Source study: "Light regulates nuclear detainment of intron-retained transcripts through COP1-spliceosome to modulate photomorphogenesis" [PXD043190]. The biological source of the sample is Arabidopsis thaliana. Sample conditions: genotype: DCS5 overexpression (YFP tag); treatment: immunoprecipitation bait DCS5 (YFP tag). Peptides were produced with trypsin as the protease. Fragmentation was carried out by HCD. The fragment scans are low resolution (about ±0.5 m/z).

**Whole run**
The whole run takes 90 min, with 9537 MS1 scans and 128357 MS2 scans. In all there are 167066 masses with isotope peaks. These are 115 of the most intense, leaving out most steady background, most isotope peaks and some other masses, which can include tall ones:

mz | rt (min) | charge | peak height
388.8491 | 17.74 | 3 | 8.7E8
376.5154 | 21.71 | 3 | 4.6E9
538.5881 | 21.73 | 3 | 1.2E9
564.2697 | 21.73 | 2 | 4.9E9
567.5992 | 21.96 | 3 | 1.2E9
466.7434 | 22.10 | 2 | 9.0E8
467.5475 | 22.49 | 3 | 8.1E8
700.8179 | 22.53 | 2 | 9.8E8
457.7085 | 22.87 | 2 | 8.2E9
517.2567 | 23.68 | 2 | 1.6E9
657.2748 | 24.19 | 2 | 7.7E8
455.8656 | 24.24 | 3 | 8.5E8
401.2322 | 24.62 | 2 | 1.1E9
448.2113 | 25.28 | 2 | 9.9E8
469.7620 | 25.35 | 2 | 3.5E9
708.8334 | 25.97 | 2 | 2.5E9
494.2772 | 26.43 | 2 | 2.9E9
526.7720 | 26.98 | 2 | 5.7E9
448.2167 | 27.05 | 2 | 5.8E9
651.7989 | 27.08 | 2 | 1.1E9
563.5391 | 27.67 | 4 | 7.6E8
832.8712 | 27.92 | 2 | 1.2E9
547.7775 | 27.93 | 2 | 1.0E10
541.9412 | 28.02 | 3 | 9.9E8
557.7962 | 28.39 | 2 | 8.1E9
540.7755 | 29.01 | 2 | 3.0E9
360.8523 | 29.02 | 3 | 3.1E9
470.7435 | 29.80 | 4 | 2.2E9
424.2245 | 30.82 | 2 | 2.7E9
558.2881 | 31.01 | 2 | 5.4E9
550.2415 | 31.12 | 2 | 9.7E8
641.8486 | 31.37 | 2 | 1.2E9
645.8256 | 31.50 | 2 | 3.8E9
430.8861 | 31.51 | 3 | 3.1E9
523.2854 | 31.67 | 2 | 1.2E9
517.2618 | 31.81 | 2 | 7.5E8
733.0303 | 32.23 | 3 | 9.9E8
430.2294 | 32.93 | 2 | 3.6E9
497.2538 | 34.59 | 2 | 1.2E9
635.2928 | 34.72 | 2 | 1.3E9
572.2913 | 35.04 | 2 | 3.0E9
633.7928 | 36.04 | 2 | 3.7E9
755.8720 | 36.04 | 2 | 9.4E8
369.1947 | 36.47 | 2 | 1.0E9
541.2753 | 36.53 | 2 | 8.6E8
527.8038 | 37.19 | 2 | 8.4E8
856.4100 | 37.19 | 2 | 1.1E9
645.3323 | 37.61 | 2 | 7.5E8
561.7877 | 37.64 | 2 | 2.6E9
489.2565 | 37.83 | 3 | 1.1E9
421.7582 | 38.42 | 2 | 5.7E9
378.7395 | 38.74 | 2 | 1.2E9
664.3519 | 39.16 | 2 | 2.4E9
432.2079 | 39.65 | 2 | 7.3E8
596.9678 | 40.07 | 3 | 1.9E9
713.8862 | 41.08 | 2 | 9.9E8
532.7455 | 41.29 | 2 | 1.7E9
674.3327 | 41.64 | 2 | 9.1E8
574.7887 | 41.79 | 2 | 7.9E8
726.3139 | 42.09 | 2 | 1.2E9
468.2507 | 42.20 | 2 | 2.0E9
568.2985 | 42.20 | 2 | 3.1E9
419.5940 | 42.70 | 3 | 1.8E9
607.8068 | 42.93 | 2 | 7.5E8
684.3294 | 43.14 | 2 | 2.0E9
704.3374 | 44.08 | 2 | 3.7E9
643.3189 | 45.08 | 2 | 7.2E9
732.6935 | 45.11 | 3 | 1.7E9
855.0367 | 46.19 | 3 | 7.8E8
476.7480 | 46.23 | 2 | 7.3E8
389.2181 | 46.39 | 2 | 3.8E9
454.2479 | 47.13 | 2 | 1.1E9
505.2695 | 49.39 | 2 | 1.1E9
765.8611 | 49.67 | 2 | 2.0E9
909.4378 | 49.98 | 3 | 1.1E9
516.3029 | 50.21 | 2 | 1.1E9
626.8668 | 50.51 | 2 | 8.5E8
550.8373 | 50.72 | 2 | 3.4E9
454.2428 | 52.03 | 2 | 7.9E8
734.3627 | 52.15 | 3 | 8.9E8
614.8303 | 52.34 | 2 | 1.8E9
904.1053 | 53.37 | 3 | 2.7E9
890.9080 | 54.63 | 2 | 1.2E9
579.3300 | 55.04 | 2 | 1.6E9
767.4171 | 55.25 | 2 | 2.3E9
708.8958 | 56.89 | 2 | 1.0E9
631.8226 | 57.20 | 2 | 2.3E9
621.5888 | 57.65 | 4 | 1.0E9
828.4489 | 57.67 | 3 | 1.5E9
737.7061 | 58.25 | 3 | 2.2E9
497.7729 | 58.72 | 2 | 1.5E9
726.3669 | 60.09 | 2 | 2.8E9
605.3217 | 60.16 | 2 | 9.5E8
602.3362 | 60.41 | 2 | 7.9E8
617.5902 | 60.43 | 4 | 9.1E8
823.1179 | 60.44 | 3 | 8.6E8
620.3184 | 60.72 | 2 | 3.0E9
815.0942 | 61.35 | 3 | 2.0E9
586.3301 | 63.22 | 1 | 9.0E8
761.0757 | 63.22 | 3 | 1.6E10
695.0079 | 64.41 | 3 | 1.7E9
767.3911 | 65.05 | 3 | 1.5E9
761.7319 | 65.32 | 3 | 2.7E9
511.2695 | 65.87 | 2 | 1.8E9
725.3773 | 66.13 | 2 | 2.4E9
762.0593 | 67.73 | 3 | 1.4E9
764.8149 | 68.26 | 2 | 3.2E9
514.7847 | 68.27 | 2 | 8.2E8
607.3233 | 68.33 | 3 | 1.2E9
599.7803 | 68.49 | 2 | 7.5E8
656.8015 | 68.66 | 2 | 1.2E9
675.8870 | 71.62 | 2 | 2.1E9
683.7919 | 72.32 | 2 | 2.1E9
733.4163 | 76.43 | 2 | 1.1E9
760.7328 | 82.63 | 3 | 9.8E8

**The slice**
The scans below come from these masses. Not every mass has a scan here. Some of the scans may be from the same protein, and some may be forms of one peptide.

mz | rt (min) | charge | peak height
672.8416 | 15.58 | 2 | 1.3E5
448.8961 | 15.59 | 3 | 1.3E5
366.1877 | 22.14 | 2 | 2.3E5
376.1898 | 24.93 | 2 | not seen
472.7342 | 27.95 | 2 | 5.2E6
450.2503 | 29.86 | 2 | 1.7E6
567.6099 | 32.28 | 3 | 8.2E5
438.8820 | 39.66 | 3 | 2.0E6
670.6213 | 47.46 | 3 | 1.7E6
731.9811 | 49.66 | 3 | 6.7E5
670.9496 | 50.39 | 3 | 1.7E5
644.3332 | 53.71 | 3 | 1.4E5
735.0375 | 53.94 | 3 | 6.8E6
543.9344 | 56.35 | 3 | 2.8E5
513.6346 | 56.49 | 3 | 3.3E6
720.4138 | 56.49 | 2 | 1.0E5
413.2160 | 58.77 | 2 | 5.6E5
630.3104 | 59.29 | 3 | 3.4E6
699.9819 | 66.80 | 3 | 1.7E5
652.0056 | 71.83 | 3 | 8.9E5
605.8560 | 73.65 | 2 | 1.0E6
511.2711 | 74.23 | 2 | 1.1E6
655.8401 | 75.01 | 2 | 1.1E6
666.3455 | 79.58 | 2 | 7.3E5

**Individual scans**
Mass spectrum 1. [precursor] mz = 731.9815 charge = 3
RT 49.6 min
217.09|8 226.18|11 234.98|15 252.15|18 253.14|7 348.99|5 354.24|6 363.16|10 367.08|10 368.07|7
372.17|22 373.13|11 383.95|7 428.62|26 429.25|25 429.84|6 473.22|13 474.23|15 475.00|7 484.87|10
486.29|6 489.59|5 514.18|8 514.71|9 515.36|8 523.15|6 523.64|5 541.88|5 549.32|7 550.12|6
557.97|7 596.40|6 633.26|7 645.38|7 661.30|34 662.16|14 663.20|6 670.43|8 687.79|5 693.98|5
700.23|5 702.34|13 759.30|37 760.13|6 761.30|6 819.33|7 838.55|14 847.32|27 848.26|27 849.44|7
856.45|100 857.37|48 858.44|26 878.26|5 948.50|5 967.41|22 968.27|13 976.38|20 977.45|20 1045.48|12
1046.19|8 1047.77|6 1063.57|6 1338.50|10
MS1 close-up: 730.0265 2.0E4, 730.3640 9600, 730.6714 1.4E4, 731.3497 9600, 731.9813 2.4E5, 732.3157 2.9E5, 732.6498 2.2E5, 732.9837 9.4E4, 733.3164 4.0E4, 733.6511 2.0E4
Sequences that fit:
- NHDFFWESM(+15.99)QPGGGDTPQK, 99%
From: Superoxide dismutase [Fe] 3, chloroplastic (FSD3, Q9FMX0)
Assignments: 856.45 -> y9, 857.37 -> y9 isotope, 759.30 -> y8, 661.30 -> b5, 847.32 -> b6, 428.62 -> y9(2+), 372.17 -> y3, 967.41 -> y10-17, 976.38 -> b7, 252.15 -> b2, 234.98 -> b2-17, 662.16 -> b5 isotope, 968.27 -> y10-17 isotope, 702.34 -> y7, 473.22 -> y4, 1045.48 -> b8-18, 367.08 -> b3, 1338.50 -> b10, 514.18 -> b4, 633.26 -> a5, 645.38 -> y6, 819.33 -> a6, 760.13 -> y8 isotope, 354.24 -> y3-18

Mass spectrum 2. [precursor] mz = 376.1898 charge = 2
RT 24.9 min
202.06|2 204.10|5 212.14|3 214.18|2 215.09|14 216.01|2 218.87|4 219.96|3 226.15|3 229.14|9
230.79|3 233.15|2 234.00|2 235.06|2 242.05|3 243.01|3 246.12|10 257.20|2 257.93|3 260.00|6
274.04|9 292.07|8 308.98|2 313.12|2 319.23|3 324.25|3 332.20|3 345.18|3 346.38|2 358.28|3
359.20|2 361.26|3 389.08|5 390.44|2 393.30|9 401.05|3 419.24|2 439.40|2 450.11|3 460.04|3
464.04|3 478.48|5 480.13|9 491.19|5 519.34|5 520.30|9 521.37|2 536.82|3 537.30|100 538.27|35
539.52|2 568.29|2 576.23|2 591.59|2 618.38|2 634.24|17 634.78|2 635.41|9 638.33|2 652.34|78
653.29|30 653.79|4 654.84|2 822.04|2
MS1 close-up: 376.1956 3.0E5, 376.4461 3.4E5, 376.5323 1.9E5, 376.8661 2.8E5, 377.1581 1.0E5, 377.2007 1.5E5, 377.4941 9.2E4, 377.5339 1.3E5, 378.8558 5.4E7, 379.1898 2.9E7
Sequences that fit:
- VDGSFAR, 99%
From: a variant or close relative of Thioredoxin domain-containing protein (AXX17_At3g51050, A0A178VM82)
Assignments: 537.30 -> y5, 652.34 -> y6, 538.27 -> y5 isotope, 653.29 -> y6 isotope, 634.24 -> y6-18, 215.09 -> b2, 246.12 -> y2, 520.30 -> y5-17, 480.13 -> y4, 393.30 -> y3, 229.14 -> y2-17, 519.34 -> y5-18, 359.20 -> b4, 521.37 -> y5-17 isotope

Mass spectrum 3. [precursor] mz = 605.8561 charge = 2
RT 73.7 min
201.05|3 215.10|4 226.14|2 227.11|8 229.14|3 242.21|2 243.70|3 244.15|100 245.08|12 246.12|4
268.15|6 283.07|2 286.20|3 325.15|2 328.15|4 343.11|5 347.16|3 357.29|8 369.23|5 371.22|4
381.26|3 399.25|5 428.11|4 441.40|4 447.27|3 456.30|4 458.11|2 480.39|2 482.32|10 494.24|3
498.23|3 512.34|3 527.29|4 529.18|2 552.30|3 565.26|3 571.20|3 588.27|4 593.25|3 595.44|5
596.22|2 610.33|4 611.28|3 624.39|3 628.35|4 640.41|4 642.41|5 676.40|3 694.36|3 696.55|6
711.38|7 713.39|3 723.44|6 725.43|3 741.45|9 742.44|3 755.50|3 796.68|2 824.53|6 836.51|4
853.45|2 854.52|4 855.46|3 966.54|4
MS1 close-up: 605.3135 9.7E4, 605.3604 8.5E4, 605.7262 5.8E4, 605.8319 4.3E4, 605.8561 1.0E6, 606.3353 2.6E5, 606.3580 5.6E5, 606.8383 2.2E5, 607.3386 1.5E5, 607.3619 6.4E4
Sequences that fit:
- LTAIQDVLLPQ, 99%
From: aspartate-semialdehyde dehydrogenase (AT9943_LOCUS1275, A0A7G2DQT5)
Assignments: 244.15 -> y2, 741.45 -> b7, 357.29 -> y3, 227.11 -> y2-17, 268.15 -> b3-18, 723.44 -> b7-18, 642.41 -> b6, 399.25 -> b4, 854.52 -> b8, 836.51 -> b8-18, 215.10 -> b2, 527.29 -> b5, 742.44 -> b7 isotope, 624.39 -> b6-18, 381.26 -> b4-18, 286.20 -> b3, 855.46 -> b8 isotope, 226.14 -> y2-18

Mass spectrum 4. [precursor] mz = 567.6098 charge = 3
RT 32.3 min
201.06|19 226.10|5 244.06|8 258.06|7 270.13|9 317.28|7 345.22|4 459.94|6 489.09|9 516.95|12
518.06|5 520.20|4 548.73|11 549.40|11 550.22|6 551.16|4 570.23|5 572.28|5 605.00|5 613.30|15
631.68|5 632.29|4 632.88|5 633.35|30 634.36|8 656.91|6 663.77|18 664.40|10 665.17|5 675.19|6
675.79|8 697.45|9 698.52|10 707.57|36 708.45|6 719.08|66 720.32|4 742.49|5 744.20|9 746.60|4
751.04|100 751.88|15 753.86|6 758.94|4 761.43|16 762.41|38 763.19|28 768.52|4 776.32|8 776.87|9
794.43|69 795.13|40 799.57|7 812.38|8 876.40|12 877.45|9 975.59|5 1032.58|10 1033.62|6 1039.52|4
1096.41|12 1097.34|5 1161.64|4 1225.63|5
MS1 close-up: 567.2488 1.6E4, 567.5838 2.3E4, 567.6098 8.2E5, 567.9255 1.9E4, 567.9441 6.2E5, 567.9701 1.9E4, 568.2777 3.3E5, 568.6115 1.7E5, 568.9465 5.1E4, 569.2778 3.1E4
Sequences that fit:
- LSSSTEGYDKPTLM(+15.99)R, 99%
From: aspartate-semialdehyde dehydrogenase (AT9943_LOCUS1275, A0A7G2DQT5)
Assignments: 751.04 -> y13(2+), 794.43 -> y14(2+), 707.57 -> y12(2+), 633.35 -> y5, 201.06 -> b2, 663.77 -> y11(2+), 761.43 -> y6, 613.30 -> y10(2+), 876.40 -> y7, 1096.41 -> y9, 548.73 -> y9(2+), 698.52 -> y12-18(2+), 270.13 -> b3-18, 877.45 -> y7 isotope, 634.36 -> y5 isotope, 317.28 -> y5(2+), 1225.63 -> y10, 1097.34 -> y9 isotope, 520.20 -> y8(2+), 1039.52 -> y8

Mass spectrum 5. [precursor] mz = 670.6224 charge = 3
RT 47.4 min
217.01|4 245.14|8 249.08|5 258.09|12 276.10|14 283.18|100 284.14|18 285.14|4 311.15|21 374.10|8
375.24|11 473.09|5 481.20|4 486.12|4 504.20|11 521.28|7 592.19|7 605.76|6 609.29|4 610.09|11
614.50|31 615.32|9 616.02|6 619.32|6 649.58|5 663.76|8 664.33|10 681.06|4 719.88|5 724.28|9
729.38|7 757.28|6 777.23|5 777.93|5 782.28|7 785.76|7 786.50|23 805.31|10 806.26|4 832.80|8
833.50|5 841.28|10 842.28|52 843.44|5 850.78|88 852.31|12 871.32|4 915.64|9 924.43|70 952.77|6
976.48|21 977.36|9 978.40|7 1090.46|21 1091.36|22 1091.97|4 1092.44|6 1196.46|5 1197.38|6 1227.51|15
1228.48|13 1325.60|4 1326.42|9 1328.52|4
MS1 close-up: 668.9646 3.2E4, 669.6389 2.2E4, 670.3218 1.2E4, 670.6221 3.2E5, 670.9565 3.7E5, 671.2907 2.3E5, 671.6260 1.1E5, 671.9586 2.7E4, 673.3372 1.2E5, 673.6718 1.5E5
Sequences that fit:
- YFEDEVHNGNWDEVEK, 99%
From: Protein TOPLESS (TPL, Q94AI7) (or a close relative)
Assignments: 283.18 -> a2, 850.78 -> y14(2+), 614.50 -> y10(2+), 1091.36 -> b9, 1090.46 -> y9, 311.15 -> b2, 976.48 -> y8, 1227.51 -> y10, 276.10 -> y2, 1228.48 -> y10 isotope, 258.09 -> y2-18, 375.24 -> y3, 504.20 -> y4, 805.31 -> y6, 841.28 -> y14-18(2+), 977.36 -> y8 isotope, 1326.42 -> y11, 663.76 -> y11(2+), 785.76 -> y13(2+), 619.32 -> y5, 806.26 -> y6 isotope

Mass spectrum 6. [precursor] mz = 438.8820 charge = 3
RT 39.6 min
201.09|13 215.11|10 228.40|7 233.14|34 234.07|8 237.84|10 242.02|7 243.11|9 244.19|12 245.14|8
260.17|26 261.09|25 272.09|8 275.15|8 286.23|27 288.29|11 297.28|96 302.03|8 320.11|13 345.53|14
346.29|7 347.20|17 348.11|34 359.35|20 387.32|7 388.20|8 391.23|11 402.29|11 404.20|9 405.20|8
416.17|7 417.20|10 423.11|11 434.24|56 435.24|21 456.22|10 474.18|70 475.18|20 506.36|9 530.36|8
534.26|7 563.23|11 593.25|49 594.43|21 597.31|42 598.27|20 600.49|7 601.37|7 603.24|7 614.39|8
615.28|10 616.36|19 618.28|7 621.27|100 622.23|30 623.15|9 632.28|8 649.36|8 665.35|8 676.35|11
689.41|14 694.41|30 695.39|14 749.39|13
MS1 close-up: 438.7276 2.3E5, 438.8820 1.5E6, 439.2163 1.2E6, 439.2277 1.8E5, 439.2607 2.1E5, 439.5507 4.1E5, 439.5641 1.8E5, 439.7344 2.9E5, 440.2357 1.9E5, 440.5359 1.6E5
Sequences that fit:
- SDRDFPYSSIK, 99%
From: aspartate-semialdehyde dehydrogenase (AT9943_LOCUS1275, A0A7G2DQT5)
Assignments: 621.27 -> b5, 474.18 -> b4, 434.24 -> y4, 597.31 -> y5, 348.11 -> y6(2+), 622.23 -> b5 isotope, 694.41 -> y6, 260.17 -> y2, 435.24 -> y4 isotope, 598.27 -> y5 isotope, 475.18 -> b4 isotope, 347.20 -> y3, 695.39 -> y6 isotope, 417.20 -> y4-17, 456.22 -> b4-18, 243.11 -> y2-17, 614.39 -> y10(2+), 603.24 -> b5-18, 416.17 -> y4-18

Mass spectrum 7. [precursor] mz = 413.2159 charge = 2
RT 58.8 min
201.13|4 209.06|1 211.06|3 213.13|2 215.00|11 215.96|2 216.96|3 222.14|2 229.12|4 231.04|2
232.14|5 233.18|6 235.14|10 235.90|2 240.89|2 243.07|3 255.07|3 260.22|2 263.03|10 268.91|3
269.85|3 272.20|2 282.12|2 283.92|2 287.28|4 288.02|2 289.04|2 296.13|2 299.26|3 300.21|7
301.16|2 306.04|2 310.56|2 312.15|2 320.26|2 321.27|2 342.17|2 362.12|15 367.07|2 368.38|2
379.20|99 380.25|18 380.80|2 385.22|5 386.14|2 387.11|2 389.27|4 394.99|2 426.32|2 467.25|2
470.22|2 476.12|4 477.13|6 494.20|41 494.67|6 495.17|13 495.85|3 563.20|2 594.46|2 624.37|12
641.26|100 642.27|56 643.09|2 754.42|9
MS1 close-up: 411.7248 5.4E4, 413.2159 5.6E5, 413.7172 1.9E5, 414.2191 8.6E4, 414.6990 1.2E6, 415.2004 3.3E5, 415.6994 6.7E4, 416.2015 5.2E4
Sequences that fit:
- ALFDFGR, 99%
From: hypothetical protein (AT9943_LOCUS19843, A0A7G2FGH9)
Assignments: 641.26 -> y5, 379.20 -> y3, 494.20 -> y4, 380.25 -> y3 isotope, 362.12 -> y3-17, 624.37 -> y5-17, 754.42 -> y6, 232.14 -> y2, 476.12 -> y4-18

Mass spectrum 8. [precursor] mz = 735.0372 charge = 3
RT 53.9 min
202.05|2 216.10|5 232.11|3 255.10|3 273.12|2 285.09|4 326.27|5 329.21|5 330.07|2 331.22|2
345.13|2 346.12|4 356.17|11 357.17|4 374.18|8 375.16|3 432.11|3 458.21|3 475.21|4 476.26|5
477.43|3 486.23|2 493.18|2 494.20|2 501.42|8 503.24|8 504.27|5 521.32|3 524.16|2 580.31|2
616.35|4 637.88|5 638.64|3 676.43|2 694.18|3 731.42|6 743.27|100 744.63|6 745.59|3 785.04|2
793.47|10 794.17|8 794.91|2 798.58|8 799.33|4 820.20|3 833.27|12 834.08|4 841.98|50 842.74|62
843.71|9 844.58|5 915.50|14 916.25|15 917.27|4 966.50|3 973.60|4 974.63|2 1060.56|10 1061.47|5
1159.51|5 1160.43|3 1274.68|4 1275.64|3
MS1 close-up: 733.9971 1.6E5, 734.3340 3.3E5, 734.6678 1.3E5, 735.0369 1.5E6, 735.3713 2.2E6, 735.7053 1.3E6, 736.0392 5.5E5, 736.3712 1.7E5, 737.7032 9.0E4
Sequences that fit:
- ASNTFPTPLDVSNKDDVAVGR, 99%
From: aspartate-semialdehyde dehydrogenase (AT9943_LOCUS1275, A0A7G2DQT5)
Assignments: 743.27 -> y14(2+), 841.98 -> y16(2+), 915.50 -> y17(2+), 833.27 -> y16-18(2+) or y16-17(2+), 356.17 -> b4-18, 793.47 -> y15(2+), 1060.56 -> y10, 374.18 -> b4, 503.24 -> b5-18, 501.42 -> y5, 731.42 -> y7, 1061.47 -> y10 isotope, 637.88 -> y12(2+), 616.35 -> y6, 973.60 -> y9, 1274.68 -> y12, 521.32 -> b5, 232.11 -> y2, 1275.64 -> y12 isotope, 255.10 -> b3-18, 375.16 -> b4 isotope, 974.63 -> y9 isotope, 273.12 -> b3, 580.31 -> y11(2+)

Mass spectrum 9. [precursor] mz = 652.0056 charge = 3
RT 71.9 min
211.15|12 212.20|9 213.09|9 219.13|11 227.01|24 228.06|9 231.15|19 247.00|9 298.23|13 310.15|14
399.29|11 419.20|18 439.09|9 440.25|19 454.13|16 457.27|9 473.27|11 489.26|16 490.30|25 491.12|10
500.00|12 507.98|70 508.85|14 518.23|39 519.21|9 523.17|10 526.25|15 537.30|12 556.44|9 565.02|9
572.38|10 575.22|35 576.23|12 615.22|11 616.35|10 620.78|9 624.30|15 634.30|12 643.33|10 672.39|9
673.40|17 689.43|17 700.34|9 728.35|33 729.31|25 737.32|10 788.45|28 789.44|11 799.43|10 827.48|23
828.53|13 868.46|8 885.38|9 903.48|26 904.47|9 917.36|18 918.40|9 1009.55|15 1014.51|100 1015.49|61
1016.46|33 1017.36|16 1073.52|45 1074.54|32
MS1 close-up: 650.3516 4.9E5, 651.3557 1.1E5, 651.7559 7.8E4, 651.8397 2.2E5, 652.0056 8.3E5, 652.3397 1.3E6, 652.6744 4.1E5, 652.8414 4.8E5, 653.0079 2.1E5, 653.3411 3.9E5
Sequences that fit:
- M(+15.99)VDGVPLVIPEVNPEAMK, 99%
From: aspartate-semialdehyde dehydrogenase (AT9943_LOCUS1275, A0A7G2DQT5)
Assignments: 1014.51 -> y9, 507.98 -> y9(2+), 1015.49 -> y9 isotope, 518.23 -> b5, 575.22 -> y5, 728.35 -> b7, 788.45 -> y7, 827.48 -> b8, 419.20 -> b4, 917.36 -> y8, 689.43 -> y6, 828.53 -> b8 isotope, 576.23 -> y5 isotope, 789.44 -> y7 isotope, 219.13 -> a2, 615.22 -> b6, 799.43 -> a8, 918.40 -> y8 isotope, 519.21 -> b5 isotope, 700.34 -> a7

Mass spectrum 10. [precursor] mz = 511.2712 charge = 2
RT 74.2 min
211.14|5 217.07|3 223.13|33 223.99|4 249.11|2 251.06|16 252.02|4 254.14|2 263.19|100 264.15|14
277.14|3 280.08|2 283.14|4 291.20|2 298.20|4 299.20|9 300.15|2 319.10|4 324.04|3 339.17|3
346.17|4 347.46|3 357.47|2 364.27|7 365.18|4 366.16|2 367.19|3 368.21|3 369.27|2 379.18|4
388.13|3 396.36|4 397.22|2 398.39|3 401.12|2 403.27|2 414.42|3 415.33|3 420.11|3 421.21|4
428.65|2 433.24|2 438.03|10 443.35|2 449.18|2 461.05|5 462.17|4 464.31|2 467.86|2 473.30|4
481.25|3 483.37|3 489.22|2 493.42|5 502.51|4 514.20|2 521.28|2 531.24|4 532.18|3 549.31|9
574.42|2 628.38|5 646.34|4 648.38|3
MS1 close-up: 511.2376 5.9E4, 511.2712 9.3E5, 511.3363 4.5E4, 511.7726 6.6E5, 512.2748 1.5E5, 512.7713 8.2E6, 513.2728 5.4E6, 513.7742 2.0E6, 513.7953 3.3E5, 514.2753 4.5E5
Sequences that fit:
- MMIPRM(+15.99)VK, 50%
- none of these, 50%
From: Crooked neck-like protein 1 (C24_LOCUS15354, A0A5S9XJR7), if the peptide is right
Assignments: 263.19 -> b2, 549.31 -> y4, 473.30 -> b4

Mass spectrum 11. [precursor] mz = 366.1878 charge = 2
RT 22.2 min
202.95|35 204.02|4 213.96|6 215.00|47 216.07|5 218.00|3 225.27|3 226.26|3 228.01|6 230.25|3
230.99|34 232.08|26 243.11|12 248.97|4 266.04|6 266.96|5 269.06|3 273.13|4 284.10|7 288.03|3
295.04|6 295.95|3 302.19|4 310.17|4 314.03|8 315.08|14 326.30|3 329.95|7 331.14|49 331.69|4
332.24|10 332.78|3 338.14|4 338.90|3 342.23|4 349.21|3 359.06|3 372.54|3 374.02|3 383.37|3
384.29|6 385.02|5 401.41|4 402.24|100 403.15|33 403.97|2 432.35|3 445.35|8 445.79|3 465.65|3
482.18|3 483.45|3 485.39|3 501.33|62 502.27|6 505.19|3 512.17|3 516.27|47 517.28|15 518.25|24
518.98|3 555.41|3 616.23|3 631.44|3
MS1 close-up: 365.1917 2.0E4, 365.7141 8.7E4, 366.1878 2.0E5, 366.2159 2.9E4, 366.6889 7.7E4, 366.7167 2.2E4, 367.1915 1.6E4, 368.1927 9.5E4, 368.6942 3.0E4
Sequences that fit:
- DDVAVGR, 99%
From: aspartate-semialdehyde dehydrogenase (AT9943_LOCUS1275, A0A7G2DQT5)
Assignments: 402.24 -> y4, 501.33 -> y5, 331.14 -> y3, 202.95 -> a2, 230.99 -> b2, 403.15 -> y4 isotope, 232.08 -> y2, 314.03 -> y3-17, 502.27 -> y5 isotope, 482.18 -> b5-18

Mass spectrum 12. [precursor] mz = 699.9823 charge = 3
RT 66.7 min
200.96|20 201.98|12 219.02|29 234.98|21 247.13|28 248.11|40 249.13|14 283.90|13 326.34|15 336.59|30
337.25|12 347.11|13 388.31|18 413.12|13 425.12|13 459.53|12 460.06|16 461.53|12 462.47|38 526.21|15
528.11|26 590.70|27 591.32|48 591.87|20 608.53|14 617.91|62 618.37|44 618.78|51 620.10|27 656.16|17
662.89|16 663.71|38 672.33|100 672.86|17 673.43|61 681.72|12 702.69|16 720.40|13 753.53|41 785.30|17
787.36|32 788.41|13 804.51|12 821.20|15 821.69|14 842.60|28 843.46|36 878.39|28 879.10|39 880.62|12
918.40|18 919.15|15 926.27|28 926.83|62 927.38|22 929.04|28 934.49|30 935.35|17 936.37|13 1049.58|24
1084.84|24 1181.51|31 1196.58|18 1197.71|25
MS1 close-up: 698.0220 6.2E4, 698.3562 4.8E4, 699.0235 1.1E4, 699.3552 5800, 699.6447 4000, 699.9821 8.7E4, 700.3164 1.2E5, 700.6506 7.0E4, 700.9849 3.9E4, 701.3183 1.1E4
Sequences that fit:
- MDPADEDKFDFDPLDVTK, 99%
From: Catalase-3 (CAT3, Q42547)
Assignments: 672.33 -> y6, 617.91 -> y16(3+), 926.83 -> y16(2+), 248.11 -> y2, 787.36 -> y7, 934.49 -> y8, 336.59 -> y6(2+), 219.02 -> a2, 878.39 -> y15(2+), 842.60 -> y14(2+), 247.13 -> b2, 1049.58 -> y9, 1196.58 -> y10, 656.16 -> b11(2+), 935.35 -> y8 isotope, 662.89 -> y11(2+), 788.41 -> y7 isotope, 347.11 -> y3, 720.40 -> y12(2+)

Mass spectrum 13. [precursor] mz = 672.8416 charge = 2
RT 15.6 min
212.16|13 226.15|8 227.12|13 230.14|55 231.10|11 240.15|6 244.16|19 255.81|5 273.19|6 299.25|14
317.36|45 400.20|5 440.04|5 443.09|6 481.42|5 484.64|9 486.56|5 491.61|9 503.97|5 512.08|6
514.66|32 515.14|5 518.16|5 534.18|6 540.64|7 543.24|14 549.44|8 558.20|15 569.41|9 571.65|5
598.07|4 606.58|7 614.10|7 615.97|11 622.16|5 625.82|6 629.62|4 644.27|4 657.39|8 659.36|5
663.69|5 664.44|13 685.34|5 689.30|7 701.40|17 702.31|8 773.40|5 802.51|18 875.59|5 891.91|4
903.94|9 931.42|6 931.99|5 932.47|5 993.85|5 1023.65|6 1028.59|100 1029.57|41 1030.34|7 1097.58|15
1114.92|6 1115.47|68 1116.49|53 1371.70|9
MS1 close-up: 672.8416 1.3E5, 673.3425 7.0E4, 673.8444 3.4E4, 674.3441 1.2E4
Sequences that fit:
- TKSPETSQNQPK, 99%
From: Inorganic phosphate transporter 2-1, chloroplastic (PHT2-1, Q38954)
Assignments: 1028.59 -> y9, 1115.47 -> y10, 230.14 -> b2, 1116.49 -> y10 isotope, 317.36 -> b3, 1029.57 -> y9 isotope, 514.66 -> y9(2+), 244.16 -> y2, 802.51 -> y7, 701.40 -> y6, 558.20 -> y10(2+), 1097.58 -> y10-18, 543.24 -> b5, 299.25 -> b3-18, 227.12 -> y2-17, 212.16 -> b2-18, 226.15 -> y2-18, 702.31 -> y6 isotope, 931.42 -> y8, 644.27 -> b6

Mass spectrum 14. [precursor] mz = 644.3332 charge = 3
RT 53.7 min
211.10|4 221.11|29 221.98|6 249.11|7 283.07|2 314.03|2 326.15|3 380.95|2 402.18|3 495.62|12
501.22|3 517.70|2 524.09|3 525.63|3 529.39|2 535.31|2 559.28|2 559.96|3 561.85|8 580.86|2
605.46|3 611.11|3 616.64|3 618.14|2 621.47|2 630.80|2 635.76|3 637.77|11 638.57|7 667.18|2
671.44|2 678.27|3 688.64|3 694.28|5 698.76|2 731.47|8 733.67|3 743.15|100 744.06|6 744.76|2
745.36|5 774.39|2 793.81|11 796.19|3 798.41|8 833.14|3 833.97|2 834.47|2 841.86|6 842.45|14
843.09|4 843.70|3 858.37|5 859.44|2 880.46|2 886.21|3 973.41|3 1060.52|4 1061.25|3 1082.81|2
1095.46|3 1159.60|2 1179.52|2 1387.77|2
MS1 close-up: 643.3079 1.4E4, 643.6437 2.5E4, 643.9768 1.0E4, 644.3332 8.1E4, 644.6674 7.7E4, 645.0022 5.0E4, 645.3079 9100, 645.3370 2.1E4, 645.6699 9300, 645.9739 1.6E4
Relative to scan 8, the neutral mass is about 272.11 Da lighter. Shared peaks include scan 8's y5, y7, y9, y10, y12(2+), y14(2+) and y15(2+). Shifted by that mass: scan 8's b5 to 249.11 (b2 here).
Sequences that fit:
- TFPTPLDVSNKDDVAVGR, 99%
From: aspartate-semialdehyde dehydrogenase (AT9943_LOCUS1275, A0A7G2DQT5)
Assignments: 743.15 -> y14(2+), 221.11 -> a2, 495.62 -> y14(3+), 793.81 -> y15(2+), 637.77 -> y12(2+), 731.47 -> y7, 249.11 -> b2, 694.28 -> y13(2+), 1060.52 -> y10, 402.18 -> y4, 973.41 -> y9, 501.22 -> y5, 1159.60 -> y11, 1387.77 -> y13

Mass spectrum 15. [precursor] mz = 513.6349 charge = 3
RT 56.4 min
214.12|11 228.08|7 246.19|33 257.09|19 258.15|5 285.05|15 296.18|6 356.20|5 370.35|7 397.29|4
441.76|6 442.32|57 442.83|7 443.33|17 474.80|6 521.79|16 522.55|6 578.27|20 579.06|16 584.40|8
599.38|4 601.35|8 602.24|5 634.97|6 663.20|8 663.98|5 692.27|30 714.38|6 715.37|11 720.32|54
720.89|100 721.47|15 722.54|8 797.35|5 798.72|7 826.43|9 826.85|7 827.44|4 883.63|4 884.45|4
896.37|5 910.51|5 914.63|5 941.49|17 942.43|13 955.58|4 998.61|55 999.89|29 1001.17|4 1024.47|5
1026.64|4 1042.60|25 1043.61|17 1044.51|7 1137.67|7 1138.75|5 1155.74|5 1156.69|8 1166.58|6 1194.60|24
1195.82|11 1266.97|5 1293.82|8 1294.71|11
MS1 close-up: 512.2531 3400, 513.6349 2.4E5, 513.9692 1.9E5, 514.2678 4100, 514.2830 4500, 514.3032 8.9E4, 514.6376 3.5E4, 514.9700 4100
Sequences that fit:
- VGGGLISELRDPVVK, 99%
From: Thioredoxin domain-containing protein (AXX17_At3g51050, A0A178VM82)
Assignments: 720.89 -> y14(2+), 442.32 -> y4, 246.19 -> y2, 692.27 -> y13(2+), 1042.60 -> y9, 1194.60 -> b12, 578.27 -> y10(2+), 1043.61 -> y9 isotope, 521.79 -> y9(2+), 214.12 -> b3, 826.43 -> b9 or y7, 584.40 -> b7, 1293.82 -> b13, 228.08 -> y2-18, 1137.67 -> y10-18, 634.97 -> y11(2+), 1155.74 -> y10, 356.20 -> a5, 1138.75 -> y10-18 isotope, 955.58 -> y8

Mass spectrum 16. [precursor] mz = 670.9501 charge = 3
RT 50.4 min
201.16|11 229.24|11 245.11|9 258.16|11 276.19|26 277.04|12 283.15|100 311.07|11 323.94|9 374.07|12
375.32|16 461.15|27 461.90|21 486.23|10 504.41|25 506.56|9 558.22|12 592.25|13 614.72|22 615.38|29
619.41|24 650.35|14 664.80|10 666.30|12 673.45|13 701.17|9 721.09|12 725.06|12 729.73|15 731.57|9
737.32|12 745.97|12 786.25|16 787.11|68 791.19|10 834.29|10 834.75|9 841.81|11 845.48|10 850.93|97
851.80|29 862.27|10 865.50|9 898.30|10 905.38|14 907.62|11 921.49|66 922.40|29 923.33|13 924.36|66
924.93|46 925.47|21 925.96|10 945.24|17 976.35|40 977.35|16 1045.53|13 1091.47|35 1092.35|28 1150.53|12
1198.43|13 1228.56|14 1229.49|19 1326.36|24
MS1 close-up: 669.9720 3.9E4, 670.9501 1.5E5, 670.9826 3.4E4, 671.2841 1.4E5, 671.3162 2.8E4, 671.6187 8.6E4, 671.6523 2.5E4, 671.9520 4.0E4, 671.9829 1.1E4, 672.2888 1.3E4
Against scan 5, the neutral mass is about 0.98 Da heavier. Recurring here: scan 5's y2, y3, y4, y5, y8, y10(2+), y13(2+) and y14(2+).
Sequences that fit:
- YFEDEVHN(+0.98)GNWDEVEK, 95%
From: Protein TOPLESS (TPL, Q94AI7) (or a close relative)
Assignments: 283.15 -> a2, 850.93 -> y14(2+), 924.36 -> y15(2+), 976.35 -> y8, 1091.47 -> y9, 276.19 -> y2, 504.41 -> y4, 619.41 -> y5, 614.72 -> y10(2+), 375.32 -> y3, 977.35 -> y8 isotope, 786.25 -> y13(2+), 1228.56 -> y10, 666.30 -> b5-18, 311.07 -> b2, 258.16 -> y2-18, 486.23 -> y4-18 or y12(3+)

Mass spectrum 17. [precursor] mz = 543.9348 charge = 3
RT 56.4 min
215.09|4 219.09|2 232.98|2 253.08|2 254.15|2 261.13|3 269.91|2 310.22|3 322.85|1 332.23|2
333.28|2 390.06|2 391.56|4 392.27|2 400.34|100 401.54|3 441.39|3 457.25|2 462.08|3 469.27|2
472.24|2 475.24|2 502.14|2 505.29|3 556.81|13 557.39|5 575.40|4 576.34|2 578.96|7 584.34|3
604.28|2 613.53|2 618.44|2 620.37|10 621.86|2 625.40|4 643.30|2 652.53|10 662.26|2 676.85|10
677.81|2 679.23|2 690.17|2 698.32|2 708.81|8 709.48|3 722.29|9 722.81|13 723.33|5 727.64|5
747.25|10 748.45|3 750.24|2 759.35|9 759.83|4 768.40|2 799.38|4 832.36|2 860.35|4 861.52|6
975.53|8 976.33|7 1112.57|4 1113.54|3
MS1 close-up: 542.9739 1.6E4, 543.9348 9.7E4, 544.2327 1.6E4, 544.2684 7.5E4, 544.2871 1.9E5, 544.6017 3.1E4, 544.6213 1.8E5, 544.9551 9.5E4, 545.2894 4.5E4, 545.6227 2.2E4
Sequences that fit:
- SVSMLHDLGDLEASR, 99%
From: hypothetical protein (AT9943_LOCUS19843, A0A7G2FGH9)
Assignments: 722.81 -> y13(2+), 556.81 -> y10(2+), 747.25 -> y7, 975.53 -> y9, 1112.57 -> y10, 575.40 -> y5, 860.35 -> y8, 1113.54 -> y10 isotope, 613.53 -> y11(2+), 333.28 -> y3, 576.34 -> y5 isotope

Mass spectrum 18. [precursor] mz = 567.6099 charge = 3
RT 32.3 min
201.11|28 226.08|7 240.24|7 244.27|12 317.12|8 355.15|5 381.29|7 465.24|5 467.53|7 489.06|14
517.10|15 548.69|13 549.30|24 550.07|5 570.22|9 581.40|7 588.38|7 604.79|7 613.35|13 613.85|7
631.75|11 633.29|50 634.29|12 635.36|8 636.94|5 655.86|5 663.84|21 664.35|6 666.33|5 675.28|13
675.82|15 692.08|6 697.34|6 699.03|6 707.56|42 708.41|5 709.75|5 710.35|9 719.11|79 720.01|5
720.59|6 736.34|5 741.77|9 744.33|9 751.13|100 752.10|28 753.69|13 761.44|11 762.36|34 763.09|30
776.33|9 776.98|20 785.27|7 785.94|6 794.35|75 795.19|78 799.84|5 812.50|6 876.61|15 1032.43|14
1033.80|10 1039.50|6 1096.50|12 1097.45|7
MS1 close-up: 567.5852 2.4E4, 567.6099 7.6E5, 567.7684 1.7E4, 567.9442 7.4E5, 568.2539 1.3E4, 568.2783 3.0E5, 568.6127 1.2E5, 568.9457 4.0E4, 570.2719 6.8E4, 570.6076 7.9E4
The same precursor as scan 4 and at about the same time. Shared peaks include that scan's y8, y9, y9(2+), y10(2+), y11(2+), y12(2+), y13(2+) and y14(2+).
Sequences that fit:
- LSSSTEGYDKPTLM(+15.99)R, 99%
From: aspartate-semialdehyde dehydrogenase (AT9943_LOCUS1275, A0A7G2DQT5)
Assignments: 751.13 -> y13(2+), 794.35 -> y14(2+), 633.29 -> y5, 707.56 -> y12(2+), 201.11 -> b2, 663.84 -> y11(2+), 876.61 -> y7, 613.35 -> y10(2+), 548.69 -> y9(2+), 634.29 -> y5 isotope, 1096.50 -> y9, 761.44 -> y6, 744.33 -> y6-17, 741.77 -> y13-18(2+), 317.12 -> y5(2+), 1097.45 -> y9 isotope, 381.29 -> y6(2+), 1039.50 -> y8

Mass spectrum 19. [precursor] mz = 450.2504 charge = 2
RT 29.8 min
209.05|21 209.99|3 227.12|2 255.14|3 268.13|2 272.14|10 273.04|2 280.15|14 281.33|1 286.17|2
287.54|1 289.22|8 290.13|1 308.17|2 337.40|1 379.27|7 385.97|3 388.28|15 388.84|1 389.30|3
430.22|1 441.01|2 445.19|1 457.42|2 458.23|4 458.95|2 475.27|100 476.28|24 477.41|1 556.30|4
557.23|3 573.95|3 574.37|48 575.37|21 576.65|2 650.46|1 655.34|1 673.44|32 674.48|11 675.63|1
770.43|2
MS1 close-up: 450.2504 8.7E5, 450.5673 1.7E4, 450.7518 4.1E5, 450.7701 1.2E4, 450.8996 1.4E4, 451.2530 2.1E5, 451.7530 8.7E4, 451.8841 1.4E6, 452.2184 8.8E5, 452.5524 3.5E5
Sequences that fit:
- EPVVSVNR, 99%
From: Protein TOPLESS (TPL, Q94AI7) (or a close relative)
Assignments: 475.27 -> y4, 574.37 -> y5, 673.44 -> y6, 476.28 -> y4 isotope, 575.37 -> y5 isotope, 209.05 -> b2-18, 388.28 -> y3, 674.48 -> y6 isotope, 272.14 -> y2-17, 289.22 -> y2, 458.23 -> y4-17, 556.30 -> y5-18, 385.97 -> y7(2+), 457.42 -> y4-18

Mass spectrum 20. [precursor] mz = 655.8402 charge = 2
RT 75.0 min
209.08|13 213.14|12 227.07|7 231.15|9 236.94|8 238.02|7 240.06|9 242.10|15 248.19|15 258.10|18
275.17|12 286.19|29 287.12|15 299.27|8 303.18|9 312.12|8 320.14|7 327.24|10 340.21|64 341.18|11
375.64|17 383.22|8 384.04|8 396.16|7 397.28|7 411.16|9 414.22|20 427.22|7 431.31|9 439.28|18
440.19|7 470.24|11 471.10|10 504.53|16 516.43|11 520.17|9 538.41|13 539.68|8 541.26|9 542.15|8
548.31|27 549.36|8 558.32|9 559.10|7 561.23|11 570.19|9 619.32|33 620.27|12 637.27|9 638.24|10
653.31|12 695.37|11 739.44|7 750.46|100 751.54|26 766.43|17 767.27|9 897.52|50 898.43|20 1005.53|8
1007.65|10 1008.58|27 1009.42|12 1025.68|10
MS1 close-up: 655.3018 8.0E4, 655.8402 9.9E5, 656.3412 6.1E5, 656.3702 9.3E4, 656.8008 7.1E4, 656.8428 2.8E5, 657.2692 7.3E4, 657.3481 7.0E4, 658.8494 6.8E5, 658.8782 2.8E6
Sequences that fit:
- DGIQFPDVVHAL, 99%
From: Catalase-3 (CAT3, Q42547)
Assignments: 750.46 -> y7, 340.21 -> y3, 897.52 -> y8, 286.19 -> b3, 1008.58 -> y9-17, 751.54 -> y7 isotope, 414.22 -> b4, 898.43 -> y8 isotope, 258.10 -> a3, 439.28 -> y4, 538.41 -> y5, 1009.42 -> y9-17 isotope, 653.31 -> y6, 561.23 -> b5, 1025.68 -> y9, 327.24 -> y6(2+), 397.28 -> b4-17, 440.19 -> y4 isotope, 396.16 -> b4-18

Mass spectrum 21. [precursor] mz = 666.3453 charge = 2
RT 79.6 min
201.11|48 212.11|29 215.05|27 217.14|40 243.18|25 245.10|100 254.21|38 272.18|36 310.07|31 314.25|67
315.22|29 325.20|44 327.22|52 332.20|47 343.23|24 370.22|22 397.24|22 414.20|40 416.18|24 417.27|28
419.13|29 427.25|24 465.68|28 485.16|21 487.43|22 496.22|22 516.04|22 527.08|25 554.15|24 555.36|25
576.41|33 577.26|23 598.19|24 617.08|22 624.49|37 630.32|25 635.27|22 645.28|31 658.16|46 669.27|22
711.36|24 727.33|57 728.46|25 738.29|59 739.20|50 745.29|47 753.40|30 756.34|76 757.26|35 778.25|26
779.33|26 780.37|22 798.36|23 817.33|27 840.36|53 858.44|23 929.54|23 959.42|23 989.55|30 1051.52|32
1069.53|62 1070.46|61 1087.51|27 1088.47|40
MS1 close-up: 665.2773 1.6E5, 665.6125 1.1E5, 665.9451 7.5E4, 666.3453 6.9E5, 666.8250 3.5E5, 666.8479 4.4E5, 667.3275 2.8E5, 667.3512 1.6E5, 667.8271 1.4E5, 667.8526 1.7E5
Sequences that fit:
- LASAPNDSPFSLL, 99%
From: Protein ESSENTIAL FOR POTEXVIRUS ACCUMULATION 1 (EXA1, Q9FMM3)
Assignments: 245.10 -> y2, 756.34 -> b8, 738.29 -> b8-18, 332.20 -> y3, 325.20 -> b4-18, 254.21 -> b3-18, 272.18 -> b3, 757.26 -> b8 isotope, 576.41 -> y5, 989.55 -> y9, 1087.51 -> b11, 778.25 -> y7, 554.15 -> b6, 343.23 -> b4, 669.27 -> b7

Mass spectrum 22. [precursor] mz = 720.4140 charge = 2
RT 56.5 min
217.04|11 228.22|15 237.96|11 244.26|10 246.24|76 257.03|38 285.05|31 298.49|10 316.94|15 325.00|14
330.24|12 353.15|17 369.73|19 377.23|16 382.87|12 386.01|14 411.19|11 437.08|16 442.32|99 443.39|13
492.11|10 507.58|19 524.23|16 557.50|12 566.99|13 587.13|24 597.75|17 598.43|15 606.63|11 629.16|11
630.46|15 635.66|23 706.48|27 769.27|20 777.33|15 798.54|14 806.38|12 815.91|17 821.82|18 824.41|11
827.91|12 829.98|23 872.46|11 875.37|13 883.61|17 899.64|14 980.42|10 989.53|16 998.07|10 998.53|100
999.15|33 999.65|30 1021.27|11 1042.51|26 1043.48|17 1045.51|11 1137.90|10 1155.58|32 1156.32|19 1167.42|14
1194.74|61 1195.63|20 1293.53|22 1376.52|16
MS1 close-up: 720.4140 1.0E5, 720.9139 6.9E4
Against scan 15, this peptide measures about 99.07 Da lighter. The two peak together, so the shorter may have broken off the longer in the ion source. The peaks in common include scan 15's y2, y4, y9 and y10. Shifted by that mass: that scan's b13 to 1194.74 (b12 here).
Sequences that fit:
- GGGLISELRDPVVK, 70%
- none of these, 30%
From: Thioredoxin domain-containing protein (AXX17_At3g51050, A0A178VM82), if the peptide is right
Assignments: 998.53 -> b10, 442.32 -> y4, 246.24 -> y2, 1194.74 -> b12, 257.03 -> a4, 1155.58 -> y10, 285.05 -> b4, 1042.51 -> y9, 1293.53 -> b13, 1195.63 -> b12 isotope, 883.61 -> b9, 1043.48 -> y9 isotope, 228.22 -> y2-18, 443.39 -> y4 isotope, 557.50 -> y5, 980.42 -> b10-18

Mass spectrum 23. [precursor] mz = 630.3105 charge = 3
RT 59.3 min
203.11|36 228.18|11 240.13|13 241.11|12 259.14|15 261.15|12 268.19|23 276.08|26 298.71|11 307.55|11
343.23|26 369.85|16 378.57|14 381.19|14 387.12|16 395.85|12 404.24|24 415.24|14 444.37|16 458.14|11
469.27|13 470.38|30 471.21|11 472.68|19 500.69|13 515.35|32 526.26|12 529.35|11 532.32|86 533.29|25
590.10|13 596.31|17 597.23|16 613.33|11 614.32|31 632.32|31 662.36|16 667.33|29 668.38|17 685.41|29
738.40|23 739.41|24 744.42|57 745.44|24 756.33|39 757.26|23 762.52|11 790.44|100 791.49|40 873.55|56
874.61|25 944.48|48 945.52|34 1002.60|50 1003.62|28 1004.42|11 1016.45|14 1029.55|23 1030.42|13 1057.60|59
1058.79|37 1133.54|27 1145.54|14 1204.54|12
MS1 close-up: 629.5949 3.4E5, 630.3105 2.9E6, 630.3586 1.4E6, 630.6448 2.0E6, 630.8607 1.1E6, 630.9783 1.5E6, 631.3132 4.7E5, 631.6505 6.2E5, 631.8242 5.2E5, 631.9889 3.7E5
Sequences that fit:
- QAASGAGAAAMEELVQQTR, 99%
From: aspartate-semialdehyde dehydrogenase (AT9943_LOCUS1275, A0A7G2DQT5)
Assignments: 532.32 -> y4, 744.42 -> y6, 873.55 -> y7, 1002.60 -> y8, 756.33 -> b10, 614.32 -> b8, 667.33 -> b9-18, 685.41 -> b9, 1003.62 -> y8 isotope, 1133.54 -> y9, 276.08 -> y2, 343.23 -> b9(2+), 874.61 -> y7 isotope, 533.29 -> y4 isotope, 404.24 -> y3, 745.44 -> y6 isotope, 757.26 -> b10 isotope, 596.31 -> b8-18, 369.85 -> b10-18(2+), 444.37 -> b11(2+), 259.14 -> y2-17, 378.57 -> b10(2+), 1016.45 -> b12, 1145.54 -> b13, 415.24 -> b5, 469.27 -> b6-17, 526.26 -> b7-17, 1204.54 -> y10, 613.33 -> y5-18

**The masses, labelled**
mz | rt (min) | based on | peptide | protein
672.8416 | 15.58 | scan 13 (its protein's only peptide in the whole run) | TKSPETSQNQPK | PHT2-1 (rests on one peptide)
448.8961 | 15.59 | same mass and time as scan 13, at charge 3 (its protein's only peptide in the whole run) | TKSPETSQNQPK | PHT2-1 (rests on one peptide)
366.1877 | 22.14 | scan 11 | DDVAVGR | aspartate-semialdehyde dehydrogenase (A0A7G2DQT5)
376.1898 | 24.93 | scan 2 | VDGSFAR | a variant or close relative of Thioredoxin domain-containing protein (A0A178VM82)
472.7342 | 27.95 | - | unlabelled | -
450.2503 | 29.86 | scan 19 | EPVVSVNR | TPL (or a close relative)
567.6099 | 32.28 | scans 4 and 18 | LSSSTEGYDKPTLM(+15.99)R | aspartate-semialdehyde dehydrogenase (A0A7G2DQT5)
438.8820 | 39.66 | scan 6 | SDRDFPYSSIK | aspartate-semialdehyde dehydrogenase (A0A7G2DQT5)
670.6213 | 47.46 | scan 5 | YFEDEVHNGNWDEVEK | TPL (or a close relative)
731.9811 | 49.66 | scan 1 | NHDFFWESM(+15.99)QPGGGDTPQK | FSD3
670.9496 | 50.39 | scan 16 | YFEDEVHN(+0.98)GNWDEVEK | TPL (or a close relative)
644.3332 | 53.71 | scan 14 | TFPTPLDVSNKDDVAVGR | aspartate-semialdehyde dehydrogenase (A0A7G2DQT5)
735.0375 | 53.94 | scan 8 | ASNTFPTPLDVSNKDDVAVGR | aspartate-semialdehyde dehydrogenase (A0A7G2DQT5)
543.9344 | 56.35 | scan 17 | SVSMLHDLGDLEASR | hypothetical protein (A0A7G2FGH9)
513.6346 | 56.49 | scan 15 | VGGGLISELRDPVVK | Thioredoxin domain-containing protein (A0A178VM82)
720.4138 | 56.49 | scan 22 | GGGLISELRDPVVK (uncertain) | Thioredoxin domain-containing protein (A0A178VM82), if the peptide is right
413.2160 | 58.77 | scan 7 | ALFDFGR | hypothetical protein (A0A7G2FGH9)
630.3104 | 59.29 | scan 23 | QAASGAGAAAMEELVQQTR | aspartate-semialdehyde dehydrogenase (A0A7G2DQT5)
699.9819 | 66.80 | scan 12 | MDPADEDKFDFDPLDVTK | CAT3
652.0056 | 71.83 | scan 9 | M(+15.99)VDGVPLVIPEVNPEAMK | aspartate-semialdehyde dehydrogenase (A0A7G2DQT5)
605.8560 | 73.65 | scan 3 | LTAIQDVLLPQ | aspartate-semialdehyde dehydrogenase (A0A7G2DQT5)
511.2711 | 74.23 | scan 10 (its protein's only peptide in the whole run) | MMIPRM(+15.99)VK (uncertain) | Crooked neck-like protein 1 (A0A5S9XJR7), if the peptide is right (rests on one peptide)
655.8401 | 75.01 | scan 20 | DGIQFPDVVHAL | CAT3
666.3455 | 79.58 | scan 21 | LASAPNDSPFSLL | EXA1

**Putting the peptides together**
- Scans 2 and 15: 2 peptides of Thioredoxin domain-containing protein (AXX17_At3g51050, A0A178VM82) or of its close relatives. Scan 22 may belong here too.
- Scans 3, 4, 6, 8, 9, 11, 14, 18 and 23: 8 peptides of aspartate-semialdehyde dehydrogenase (AT9943_LOCUS1275, A0A7G2DQT5). These scans cover residues 19-33, 231-241, 323-333, 400-417, 461-479 and 581-601 of its 639 residues.
- Scans 5, 16 and 19: 2 peptides of Protein TOPLESS (TPL, Q94AI7). These scans cover residues 40-55 and 415-422 of its 1131 residues. Each could also come from a close relative.
- Scans 7 and 17: 2 peptides of hypothetical protein (AT9943_LOCUS19843, A0A7G2FGH9). These scans cover residues 2420-2434 and 3435-3441 of its 4732 residues.
- Scans 12 and 20: 2 peptides of Catalase-3 (CAT3, Q42547). These scans cover residues 147-158 and 274-291 of its 492 residues.